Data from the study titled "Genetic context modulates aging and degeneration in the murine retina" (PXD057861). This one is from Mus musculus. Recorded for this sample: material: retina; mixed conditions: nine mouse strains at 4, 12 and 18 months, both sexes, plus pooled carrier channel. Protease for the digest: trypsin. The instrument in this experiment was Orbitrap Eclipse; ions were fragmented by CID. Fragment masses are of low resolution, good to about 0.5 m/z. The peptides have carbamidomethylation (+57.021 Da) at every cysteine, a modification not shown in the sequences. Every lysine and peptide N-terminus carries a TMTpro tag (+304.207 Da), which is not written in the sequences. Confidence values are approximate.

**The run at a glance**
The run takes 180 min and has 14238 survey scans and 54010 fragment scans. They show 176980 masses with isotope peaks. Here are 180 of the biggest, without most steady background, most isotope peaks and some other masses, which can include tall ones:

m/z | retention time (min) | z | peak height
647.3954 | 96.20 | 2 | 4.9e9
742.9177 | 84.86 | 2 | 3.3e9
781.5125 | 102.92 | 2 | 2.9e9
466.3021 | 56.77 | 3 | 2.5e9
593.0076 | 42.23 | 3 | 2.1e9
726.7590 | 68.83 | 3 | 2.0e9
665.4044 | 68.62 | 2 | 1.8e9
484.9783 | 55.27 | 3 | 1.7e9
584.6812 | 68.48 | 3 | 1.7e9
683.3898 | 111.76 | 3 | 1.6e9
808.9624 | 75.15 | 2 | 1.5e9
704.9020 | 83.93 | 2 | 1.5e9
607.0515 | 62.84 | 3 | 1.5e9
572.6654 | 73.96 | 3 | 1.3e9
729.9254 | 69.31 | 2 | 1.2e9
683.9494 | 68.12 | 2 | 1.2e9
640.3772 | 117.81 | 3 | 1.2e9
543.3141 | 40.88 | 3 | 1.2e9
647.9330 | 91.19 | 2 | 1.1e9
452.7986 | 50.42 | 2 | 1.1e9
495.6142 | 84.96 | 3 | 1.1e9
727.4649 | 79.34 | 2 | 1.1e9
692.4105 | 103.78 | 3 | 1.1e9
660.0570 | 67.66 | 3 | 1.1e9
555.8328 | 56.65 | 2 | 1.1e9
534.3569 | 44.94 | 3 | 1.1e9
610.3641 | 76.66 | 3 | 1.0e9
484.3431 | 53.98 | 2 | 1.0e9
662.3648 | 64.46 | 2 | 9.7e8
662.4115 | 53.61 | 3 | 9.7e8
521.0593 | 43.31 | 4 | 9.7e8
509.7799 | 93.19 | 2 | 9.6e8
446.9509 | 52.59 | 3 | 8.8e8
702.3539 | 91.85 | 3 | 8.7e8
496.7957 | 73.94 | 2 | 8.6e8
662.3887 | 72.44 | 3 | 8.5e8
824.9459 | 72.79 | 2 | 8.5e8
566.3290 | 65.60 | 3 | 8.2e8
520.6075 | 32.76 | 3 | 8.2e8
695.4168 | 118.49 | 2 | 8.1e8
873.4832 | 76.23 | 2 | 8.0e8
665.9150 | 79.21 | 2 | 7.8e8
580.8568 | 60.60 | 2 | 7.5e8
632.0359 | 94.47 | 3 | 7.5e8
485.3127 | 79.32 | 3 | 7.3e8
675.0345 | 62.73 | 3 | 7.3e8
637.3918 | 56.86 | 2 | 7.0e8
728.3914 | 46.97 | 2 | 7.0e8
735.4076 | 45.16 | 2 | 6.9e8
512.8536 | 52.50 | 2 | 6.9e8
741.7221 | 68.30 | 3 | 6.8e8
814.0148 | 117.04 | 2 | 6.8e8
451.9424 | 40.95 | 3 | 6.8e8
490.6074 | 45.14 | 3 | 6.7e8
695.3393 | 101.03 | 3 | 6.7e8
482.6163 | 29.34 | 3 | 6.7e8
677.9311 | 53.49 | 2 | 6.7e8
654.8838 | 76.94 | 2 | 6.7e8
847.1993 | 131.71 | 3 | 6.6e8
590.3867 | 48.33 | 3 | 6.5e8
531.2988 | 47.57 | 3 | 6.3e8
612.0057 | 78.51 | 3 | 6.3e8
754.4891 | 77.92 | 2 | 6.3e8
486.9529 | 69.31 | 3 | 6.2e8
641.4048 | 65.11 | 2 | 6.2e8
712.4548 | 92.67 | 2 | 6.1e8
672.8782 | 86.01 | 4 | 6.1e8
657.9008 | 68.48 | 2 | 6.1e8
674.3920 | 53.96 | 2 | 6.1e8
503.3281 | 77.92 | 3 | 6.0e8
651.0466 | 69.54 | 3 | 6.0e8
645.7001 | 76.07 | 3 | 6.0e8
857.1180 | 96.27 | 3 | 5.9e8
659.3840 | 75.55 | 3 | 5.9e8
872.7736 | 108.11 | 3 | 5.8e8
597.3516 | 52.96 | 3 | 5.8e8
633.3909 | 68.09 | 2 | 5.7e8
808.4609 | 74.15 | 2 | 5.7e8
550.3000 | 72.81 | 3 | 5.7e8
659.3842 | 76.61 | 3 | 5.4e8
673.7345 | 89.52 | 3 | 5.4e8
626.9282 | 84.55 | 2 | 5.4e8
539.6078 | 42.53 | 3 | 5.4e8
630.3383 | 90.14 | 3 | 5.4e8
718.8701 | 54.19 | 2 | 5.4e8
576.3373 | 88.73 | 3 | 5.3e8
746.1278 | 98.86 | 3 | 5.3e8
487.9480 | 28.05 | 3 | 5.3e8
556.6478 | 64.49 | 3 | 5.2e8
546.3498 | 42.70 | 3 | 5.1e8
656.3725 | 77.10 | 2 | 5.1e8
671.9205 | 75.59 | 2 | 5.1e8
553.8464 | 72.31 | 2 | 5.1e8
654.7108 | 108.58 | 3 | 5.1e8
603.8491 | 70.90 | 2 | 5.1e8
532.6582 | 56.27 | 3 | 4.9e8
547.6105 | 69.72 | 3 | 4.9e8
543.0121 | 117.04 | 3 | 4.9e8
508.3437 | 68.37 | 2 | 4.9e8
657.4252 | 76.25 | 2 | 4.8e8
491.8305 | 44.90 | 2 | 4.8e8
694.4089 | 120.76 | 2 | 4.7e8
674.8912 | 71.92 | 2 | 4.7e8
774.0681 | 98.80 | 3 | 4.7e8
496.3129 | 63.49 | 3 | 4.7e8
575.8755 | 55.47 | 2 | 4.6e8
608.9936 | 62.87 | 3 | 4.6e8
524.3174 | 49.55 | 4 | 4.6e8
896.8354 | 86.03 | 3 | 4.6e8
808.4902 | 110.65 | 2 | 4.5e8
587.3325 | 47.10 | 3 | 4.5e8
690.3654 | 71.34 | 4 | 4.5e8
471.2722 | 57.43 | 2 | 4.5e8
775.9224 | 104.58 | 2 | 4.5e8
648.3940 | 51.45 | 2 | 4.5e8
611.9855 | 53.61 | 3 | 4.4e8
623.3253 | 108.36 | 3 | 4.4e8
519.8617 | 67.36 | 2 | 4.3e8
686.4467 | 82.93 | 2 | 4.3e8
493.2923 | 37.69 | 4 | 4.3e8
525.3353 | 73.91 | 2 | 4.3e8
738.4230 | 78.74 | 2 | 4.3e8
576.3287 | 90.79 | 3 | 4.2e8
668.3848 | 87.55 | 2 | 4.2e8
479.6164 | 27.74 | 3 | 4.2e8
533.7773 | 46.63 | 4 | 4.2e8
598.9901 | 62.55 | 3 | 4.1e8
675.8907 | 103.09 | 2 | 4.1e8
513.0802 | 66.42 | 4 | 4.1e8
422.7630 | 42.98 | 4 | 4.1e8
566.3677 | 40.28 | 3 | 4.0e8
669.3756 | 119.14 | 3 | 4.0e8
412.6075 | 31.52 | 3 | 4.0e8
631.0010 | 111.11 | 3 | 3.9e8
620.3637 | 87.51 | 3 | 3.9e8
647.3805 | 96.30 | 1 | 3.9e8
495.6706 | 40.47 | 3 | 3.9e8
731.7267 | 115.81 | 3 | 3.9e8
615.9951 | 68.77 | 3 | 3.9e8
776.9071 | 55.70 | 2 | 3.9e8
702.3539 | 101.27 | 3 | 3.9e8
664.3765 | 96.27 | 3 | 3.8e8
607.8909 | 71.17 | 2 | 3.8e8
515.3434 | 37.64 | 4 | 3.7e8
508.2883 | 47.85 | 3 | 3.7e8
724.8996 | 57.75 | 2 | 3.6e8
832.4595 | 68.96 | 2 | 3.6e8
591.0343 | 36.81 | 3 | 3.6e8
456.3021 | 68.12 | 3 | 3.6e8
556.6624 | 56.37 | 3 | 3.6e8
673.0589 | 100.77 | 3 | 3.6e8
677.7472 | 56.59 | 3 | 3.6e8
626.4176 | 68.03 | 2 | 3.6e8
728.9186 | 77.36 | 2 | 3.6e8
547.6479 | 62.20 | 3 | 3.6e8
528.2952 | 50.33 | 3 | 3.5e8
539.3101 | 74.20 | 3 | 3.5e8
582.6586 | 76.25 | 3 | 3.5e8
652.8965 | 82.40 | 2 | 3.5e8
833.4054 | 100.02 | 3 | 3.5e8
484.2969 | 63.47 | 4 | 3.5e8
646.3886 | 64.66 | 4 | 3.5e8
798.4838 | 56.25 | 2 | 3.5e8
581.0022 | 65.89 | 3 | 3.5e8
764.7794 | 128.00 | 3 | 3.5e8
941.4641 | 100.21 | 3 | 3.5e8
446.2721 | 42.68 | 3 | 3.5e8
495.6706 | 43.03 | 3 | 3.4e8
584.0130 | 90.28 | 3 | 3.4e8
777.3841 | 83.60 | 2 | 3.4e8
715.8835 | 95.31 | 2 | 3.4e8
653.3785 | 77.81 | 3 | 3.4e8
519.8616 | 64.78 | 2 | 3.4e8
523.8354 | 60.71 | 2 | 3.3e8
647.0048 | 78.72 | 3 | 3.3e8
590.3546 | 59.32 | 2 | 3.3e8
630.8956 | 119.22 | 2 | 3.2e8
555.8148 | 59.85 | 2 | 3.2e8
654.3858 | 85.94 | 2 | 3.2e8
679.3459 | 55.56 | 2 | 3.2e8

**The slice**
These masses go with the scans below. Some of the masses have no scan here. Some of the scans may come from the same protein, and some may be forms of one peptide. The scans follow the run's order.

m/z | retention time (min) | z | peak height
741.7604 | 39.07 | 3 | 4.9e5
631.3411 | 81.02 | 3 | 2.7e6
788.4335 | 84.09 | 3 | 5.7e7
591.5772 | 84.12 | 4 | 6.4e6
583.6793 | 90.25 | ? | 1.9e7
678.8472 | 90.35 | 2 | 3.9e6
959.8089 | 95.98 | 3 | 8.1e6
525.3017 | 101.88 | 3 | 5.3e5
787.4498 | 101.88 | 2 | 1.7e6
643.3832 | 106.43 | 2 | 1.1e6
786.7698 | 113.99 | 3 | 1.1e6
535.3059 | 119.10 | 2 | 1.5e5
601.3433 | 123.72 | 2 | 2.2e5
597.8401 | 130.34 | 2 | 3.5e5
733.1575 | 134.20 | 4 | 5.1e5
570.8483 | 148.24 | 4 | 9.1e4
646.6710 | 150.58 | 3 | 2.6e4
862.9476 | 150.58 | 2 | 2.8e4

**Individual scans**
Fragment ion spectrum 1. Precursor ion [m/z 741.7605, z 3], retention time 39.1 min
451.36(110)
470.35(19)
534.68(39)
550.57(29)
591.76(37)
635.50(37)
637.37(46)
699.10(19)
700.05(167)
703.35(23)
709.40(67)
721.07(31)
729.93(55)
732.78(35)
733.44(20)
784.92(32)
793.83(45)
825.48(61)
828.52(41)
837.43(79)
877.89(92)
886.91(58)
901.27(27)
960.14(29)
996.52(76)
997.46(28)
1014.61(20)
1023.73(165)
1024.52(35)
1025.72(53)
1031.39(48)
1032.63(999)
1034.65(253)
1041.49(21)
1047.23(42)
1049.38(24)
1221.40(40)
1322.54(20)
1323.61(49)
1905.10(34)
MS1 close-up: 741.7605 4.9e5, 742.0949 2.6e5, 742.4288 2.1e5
Interpretation: TKTENSESTSVK (prob. 0.99)
Ion assignments: y1 451.36 | y2 550.57 | b5(2+) 591.76 | b6(2+) 635.50 | y3 637.37 | b7(2+) 700.05 | b9-18(2+) 784.92 | b9(2+) 793.83 | y5 825.48 | b10-18(2+) 828.52 | b10(2+) 837.43 | b11-18(2+) 877.89 | b11(2+) 886.91 | y7-18 1023.73 | y7 1041.49

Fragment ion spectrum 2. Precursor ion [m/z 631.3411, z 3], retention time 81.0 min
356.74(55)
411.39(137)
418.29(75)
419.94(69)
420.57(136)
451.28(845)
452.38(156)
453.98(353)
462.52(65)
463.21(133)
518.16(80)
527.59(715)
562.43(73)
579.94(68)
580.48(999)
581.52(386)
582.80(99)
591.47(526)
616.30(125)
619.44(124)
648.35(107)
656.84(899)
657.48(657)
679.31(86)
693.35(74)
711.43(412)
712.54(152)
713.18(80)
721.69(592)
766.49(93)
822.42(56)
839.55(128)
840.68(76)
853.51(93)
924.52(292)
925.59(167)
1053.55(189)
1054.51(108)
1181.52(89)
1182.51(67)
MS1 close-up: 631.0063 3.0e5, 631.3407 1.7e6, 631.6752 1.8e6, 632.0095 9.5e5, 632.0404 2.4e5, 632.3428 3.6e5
Interpretation: LNFSSAEQMEK (prob. 0.99)
Ion assignments: b1 418.29 | y4(2+) 420.57 | y1 451.28 | y1 iso1 452.38 | b6-18(2+) 453.98 | b6(2+) 463.21 | b7-18(2+) 518.16 | b7(2+) 527.59 | y2-18 562.43 | y2 580.48 | y2 iso1 581.52 | b8-18(2+) or b8-17(2+) 582.80 | b8(2+) 591.47 | b9(2+) 656.84 | b3 679.31 | y3-18 693.35 | y3 711.43 | y3 iso1 712.54 | b10(2+) 721.69 | b4 766.49 | y4-17 822.42 | y4 839.55 | y4 iso1 840.68 | b5 853.51 | b6 924.52 | b6 iso1 925.59 | b7 1053.55 | b7 iso1 1054.51 | b8 1181.52 | b8 iso1 1182.51

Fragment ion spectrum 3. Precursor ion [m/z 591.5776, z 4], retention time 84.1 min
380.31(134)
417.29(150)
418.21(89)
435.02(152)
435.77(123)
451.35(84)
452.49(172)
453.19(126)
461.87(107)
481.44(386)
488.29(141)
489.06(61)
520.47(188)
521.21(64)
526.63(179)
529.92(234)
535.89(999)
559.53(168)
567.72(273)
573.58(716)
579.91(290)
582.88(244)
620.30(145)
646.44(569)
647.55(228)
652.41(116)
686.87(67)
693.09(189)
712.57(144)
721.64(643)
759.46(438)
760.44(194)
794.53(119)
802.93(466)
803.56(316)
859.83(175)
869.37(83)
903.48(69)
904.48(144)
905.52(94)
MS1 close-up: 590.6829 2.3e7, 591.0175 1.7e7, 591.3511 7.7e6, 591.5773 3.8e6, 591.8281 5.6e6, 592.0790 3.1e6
Interpretation: VFDKDGNGYISAAELR (prob. 0.90)
Ion assignments: y7(2+) 380.31 | y3 417.29 | y8(2+) 461.87 | y4 488.29 | y5 559.53 | y6 646.44 | y6 iso1 647.55 | b7(2+) 693.09 | b8-18(2+) 712.57 | b8(2+) 721.64 | y7 759.46 | y7 iso1 760.44 | b9(2+) 802.93 | b10(2+) 859.83 | b11(2+) 903.48

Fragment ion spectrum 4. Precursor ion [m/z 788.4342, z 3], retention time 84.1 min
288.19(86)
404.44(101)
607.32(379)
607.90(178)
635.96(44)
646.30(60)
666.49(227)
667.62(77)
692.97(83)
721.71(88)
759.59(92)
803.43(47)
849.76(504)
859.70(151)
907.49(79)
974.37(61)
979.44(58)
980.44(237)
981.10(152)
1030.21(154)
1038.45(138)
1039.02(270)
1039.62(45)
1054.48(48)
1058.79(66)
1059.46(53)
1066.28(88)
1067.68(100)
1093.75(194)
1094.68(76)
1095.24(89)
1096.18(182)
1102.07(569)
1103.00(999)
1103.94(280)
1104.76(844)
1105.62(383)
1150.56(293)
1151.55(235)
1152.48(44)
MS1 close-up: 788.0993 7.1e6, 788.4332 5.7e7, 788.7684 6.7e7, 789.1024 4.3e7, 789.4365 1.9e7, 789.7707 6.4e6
The same neutral mass as scan 3, in a different charge state and at about the same time. Shared peaks include that scan's b7(2+), b8(2+), b10(2+) and y7.
Interpretation: VFDKDGNGYISAAELR (prob. 0.99)
Ion assignments: y2 288.19 | b1 404.44 | b5(2+) 607.32 | b6(2+) 635.96 | b3 666.49 | b3 iso1 667.62 | b7(2+) 692.97 | b8(2+) 721.71 | y7 759.59 | y13(2+) 849.76 | b10(2+) 859.70 | b13(2+) 974.37 | y15(2+) 980.44 | b14(2+) 1039.02 | y10 1093.75 | y10 iso1 1094.68 | b15(2+) 1095.24

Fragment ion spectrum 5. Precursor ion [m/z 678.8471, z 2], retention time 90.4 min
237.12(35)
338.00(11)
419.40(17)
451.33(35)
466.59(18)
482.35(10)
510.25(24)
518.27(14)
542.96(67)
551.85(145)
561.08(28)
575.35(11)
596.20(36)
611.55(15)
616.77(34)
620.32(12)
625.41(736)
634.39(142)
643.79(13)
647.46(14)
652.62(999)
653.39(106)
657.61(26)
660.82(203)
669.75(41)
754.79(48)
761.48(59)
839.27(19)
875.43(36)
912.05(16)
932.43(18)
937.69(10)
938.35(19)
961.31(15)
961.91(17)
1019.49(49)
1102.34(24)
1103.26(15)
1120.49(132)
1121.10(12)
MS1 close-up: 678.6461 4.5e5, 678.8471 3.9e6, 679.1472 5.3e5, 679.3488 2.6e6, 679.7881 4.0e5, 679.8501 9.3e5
Interpretation: NVGWNGSTFA (prob. 0.90)
Ion assignments: y2 237.12 | y6 596.20 | precursor-18(2+) 669.75 | b4 761.48 | b5 875.43 | b6 932.43 | b7 1019.49 | b8 1120.49

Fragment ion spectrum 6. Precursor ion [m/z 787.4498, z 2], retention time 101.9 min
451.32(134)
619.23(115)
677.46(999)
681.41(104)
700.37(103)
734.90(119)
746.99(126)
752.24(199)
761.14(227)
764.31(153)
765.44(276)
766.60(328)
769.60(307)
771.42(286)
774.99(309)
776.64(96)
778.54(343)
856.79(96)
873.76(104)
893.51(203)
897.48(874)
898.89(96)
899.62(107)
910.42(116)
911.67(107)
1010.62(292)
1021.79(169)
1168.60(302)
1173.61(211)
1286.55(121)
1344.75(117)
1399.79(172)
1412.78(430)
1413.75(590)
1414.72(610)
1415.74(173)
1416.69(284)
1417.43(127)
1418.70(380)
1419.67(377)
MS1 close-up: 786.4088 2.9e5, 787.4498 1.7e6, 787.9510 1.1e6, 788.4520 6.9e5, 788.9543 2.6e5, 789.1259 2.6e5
Interpretation: TFQTDLYLLR (prob. 0.99)
Ion assignments: y5 677.46 | b3 681.41 | b4-18 764.31 | b4-17 765.44 | precursor-18(2+) 778.54 | y7 893.51 | b5 897.48 | b6 1010.62 | y9 1168.60 | b7 1173.61 | b9 1399.79

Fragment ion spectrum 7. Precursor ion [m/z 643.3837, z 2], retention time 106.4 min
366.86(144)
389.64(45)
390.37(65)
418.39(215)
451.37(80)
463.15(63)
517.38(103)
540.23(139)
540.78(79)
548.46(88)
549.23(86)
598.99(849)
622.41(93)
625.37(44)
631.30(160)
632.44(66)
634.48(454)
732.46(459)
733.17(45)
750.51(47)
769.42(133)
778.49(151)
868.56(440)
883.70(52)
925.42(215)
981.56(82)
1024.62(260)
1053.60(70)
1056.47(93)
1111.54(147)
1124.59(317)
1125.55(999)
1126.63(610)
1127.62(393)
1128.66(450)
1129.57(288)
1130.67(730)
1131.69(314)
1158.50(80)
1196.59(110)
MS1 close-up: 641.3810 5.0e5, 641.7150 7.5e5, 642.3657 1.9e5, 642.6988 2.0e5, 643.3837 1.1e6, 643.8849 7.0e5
Interpretation: LVNFFVSR (prob. 0.99)
Ion assignments: a1 390.37 | b1 418.39 | b2 517.38 | b3 631.30 | b3 iso1 632.44 | precursor-18(2+) 634.48 | a4 750.51 | y6 769.42 | b4 778.49 | y7 868.56 | b5 925.42 | b6 1024.62 | b7 1111.54

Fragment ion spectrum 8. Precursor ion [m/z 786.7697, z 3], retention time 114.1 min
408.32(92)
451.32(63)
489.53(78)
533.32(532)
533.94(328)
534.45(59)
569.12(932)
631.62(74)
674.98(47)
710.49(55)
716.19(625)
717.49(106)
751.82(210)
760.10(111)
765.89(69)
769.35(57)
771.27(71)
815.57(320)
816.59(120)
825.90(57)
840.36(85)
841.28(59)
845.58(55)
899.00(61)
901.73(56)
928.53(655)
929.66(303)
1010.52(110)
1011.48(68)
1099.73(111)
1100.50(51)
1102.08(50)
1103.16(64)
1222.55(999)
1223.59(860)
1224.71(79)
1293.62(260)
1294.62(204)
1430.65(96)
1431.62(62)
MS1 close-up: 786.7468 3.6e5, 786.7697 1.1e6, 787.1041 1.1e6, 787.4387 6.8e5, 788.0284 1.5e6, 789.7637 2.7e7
Interpretation: ALLNVIHAPDAVTSLCFGR (prob. 0.99)
Ion assignments: b5(2+) 408.32 | b7(2+) 533.32 | b8(2+) 569.12 | b10(2+) 674.98 | b11(2+) 710.49 | y13(2+) 716.19 | b12(2+) 760.10 | b5 815.57 | b5 iso1 816.59 | y7 840.36 | y7 iso1 841.28 | b15-18(2+) 901.73 | b6 928.53 | b6 iso1 929.66 | y9 1010.52 | y9 iso1 1011.48 | y11 1222.55 | y11 iso1 1223.59 | y12 1293.62 | y12 iso1 1294.62 | y13 1430.65 | y13 iso1 1431.62

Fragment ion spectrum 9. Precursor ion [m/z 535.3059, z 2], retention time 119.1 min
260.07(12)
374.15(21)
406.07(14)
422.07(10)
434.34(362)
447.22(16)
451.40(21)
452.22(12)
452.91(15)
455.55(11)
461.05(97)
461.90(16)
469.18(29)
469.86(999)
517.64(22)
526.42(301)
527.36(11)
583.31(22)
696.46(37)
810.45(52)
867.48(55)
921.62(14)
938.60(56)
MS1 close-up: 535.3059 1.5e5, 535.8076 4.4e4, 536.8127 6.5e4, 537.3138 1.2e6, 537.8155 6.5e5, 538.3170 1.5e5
Interpretation: FMLNGAL (prob. 0.99)
Ion assignments: y4 374.15 | y5-18 469.18 | precursor-18(2+) 526.42 | b2 583.31 | b3 696.46 | b4 810.45 | b5 867.48 | b6 938.60

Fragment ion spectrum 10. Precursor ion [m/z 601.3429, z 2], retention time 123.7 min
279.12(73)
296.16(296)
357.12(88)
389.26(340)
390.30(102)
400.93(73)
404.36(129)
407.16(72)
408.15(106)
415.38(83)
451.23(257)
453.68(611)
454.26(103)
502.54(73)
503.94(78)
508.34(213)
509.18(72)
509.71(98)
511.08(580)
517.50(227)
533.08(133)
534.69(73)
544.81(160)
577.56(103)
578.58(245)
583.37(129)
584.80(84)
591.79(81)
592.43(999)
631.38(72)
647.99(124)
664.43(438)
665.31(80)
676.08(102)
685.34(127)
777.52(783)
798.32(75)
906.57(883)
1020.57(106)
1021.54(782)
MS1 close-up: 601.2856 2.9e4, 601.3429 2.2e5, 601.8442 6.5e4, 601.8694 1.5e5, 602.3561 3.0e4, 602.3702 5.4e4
Interpretation: VIFLENY (prob. 0.99)
Ion assignments: y2-17 279.12 | y2 296.16 | b1 404.36 | y3-18 407.16 | y3-17 408.15 | b2 517.50 | precursor-18(2+) 592.43 | b3 664.43 | b3 iso1 665.31 | y5 685.34 | b4 777.52 | y6 798.32 | b5 906.57 | b6 1020.57

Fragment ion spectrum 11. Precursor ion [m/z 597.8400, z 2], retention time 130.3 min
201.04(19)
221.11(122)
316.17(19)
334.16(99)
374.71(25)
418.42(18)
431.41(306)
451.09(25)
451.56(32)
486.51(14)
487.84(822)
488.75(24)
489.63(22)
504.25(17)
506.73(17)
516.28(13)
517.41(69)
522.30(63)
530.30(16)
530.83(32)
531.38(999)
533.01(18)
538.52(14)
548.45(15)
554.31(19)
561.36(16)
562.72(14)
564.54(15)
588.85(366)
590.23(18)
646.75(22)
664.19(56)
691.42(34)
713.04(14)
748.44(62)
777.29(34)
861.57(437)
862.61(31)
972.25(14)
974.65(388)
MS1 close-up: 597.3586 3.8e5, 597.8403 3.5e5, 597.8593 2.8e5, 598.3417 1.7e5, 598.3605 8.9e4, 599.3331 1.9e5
Interpretation: LLCGLLSD (prob. 0.99)
Ion assignments: y2 221.11 | y3 334.16 | b2 531.38 | precursor-18(2+) 588.85 | y6 664.19 | b3 691.42 | b4 748.44 | y7 777.29 | b5 861.57 | b5 iso1 862.61 | b6 974.65

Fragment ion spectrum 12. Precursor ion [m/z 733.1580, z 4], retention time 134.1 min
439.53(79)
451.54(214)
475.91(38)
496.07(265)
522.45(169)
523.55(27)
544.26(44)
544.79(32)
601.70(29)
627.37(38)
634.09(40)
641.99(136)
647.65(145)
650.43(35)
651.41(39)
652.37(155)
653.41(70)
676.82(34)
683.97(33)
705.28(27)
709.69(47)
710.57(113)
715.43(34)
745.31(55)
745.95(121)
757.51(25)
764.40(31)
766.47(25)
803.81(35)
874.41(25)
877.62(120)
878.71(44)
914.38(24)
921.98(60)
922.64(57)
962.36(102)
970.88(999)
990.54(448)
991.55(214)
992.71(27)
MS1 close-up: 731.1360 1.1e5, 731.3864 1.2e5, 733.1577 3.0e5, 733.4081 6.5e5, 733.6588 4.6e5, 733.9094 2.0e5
Interpretation: FSLPQLPPNPLEQDVWNQAK (prob. 0.90)
Ion assignments: y1 451.54 | b6(2+) 496.07 | y2 522.45 | y2 iso1 523.55 | y3 650.43 | b3 652.37 | b3 iso1 653.41 | b11-18(2+) 745.95 | y4 764.40 | b5 877.62 | b5 iso1 878.71 | y14(2+) 970.88 | b15(2+) or b6 990.54

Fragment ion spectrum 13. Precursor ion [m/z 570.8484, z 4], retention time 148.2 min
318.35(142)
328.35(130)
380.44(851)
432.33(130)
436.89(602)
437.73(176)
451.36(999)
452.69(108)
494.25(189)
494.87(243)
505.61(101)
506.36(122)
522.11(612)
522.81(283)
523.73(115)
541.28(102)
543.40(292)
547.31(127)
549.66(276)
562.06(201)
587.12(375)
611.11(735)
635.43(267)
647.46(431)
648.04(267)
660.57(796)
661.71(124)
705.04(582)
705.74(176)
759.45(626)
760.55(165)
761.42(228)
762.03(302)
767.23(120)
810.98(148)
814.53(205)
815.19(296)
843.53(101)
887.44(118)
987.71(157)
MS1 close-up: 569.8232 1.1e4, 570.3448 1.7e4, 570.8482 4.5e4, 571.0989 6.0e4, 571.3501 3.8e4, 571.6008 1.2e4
Interpretation: ELLVLDPEAFTILAK (prob. 0.99)
Ion assignments: y3(2+) 318.35 | b4(2+) 380.44 | y1 451.36 | y2 522.11 | b2 547.31 | y3 635.43 | y9(2+) 647.46 | b3 660.57 | b3 iso1 661.71 | y10(2+) 705.04 | b4 759.45 | b4 iso1 760.55 | y11(2+) 761.42 | b11(2+) 767.23 | y12(2+) 810.98 | b12-18(2+) 814.53 | b6 987.71

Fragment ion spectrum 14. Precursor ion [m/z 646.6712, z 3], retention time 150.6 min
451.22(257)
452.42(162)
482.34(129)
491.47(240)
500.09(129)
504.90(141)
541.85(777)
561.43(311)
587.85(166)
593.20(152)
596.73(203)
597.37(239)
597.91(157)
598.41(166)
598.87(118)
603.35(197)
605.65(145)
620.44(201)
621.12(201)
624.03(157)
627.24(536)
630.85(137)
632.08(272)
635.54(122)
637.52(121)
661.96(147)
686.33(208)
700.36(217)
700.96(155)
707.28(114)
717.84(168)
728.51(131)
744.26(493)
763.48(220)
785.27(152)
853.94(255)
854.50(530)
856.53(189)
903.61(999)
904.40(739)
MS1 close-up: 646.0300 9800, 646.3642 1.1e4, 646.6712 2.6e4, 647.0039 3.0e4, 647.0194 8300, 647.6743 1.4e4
Interpretation: FFEGPVTGIFSGYVN (prob. 0.90)
Ion assignments: b7(2+) 541.85 | b8-18(2+) 561.43 | b9(2+) 627.24 | y6 686.33 | b3 728.51 | b11(2+) 744.26 | b13(2+) 853.94 | y8 856.53 | b14(2+) 903.61

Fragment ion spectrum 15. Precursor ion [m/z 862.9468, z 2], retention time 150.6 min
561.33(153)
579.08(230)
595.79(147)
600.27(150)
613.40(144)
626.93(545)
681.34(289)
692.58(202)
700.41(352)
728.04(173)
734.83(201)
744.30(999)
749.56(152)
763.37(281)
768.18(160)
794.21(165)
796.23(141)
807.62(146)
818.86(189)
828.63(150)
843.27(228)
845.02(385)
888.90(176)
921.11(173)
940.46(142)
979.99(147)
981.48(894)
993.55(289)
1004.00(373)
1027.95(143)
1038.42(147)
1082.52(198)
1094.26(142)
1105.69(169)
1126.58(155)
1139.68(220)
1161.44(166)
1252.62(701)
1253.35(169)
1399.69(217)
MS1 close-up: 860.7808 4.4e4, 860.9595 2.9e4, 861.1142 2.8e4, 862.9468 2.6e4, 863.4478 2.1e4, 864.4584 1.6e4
Interpretation: FFEGPVTGIFSGY (prob. 0.99)
Ion assignments: a3 700.41 | y7 744.30 | y8 843.27 | y9 940.46 | b6 981.48 | b7 1082.52 | y11 1126.58 | b8 1139.68 | b9 1252.62 | b10 1399.69

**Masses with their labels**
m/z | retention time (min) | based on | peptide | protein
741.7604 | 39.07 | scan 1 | TKTENSESTSVK | Thyn1
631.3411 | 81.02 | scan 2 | LNFSSAEQMEK | Pde6d
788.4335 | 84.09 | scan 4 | VFDKDGNGYISAAELR | Calm1
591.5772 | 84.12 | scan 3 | VFDKDGNGYISAAELR | Calm1
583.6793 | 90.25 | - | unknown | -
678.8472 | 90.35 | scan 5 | NVGWNGSTFA | Mif
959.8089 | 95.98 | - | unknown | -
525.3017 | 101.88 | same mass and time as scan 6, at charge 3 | TFQTDLYLLR | Bbs1
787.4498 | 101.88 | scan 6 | TFQTDLYLLR | Bbs1
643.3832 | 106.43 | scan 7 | LVNFFVSR | Wdr17
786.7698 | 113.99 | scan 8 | ALLNVIHAPDAVTSLCFGR | Bbs1
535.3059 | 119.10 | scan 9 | FMLNGAL | Pygm (or a close relative)
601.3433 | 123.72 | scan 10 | VIFLENY | Pygm (or a close relative)
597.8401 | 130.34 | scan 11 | LLCGLLSD | Mif
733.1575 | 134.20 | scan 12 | FSLPQLPPNPLEQDVWNQAK | Bbs1
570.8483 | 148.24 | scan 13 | ELLVLDPEAFTILAK | Bbs1
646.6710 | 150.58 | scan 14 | FFEGPVTGIFSGYVN | Cse1l
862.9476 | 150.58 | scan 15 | FFEGPVTGIFSGY | Cse1l

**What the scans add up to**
- Scans 5 and 11: 2 peptides of Macrophage migration inhibitory factor (Mif, P34884). These scans cover residues 79-86 and 106-115 of its 115 residues.
- Scans 6, 8, 12 and 13: 4 peptides of BBSome complex member BBS1 (Bbs1, Q3V3N7). These scans cover residues 124-143, 227-241, 362-380 and 451-460 of its 593 residues.
- Scans 9 and 10: 2 peptides of Glycogen phosphorylase, muscle form (Pygm, Q9WUB3). These scans cover residues 643-649 and 682-688 of its 842 residues. Each could also come from a close relative.
- Scans 14 and 15: 2 peptides of Exportin-2 (Cse1l, Q9ERK4). These scans cover residues 396-410 of its 971 residues.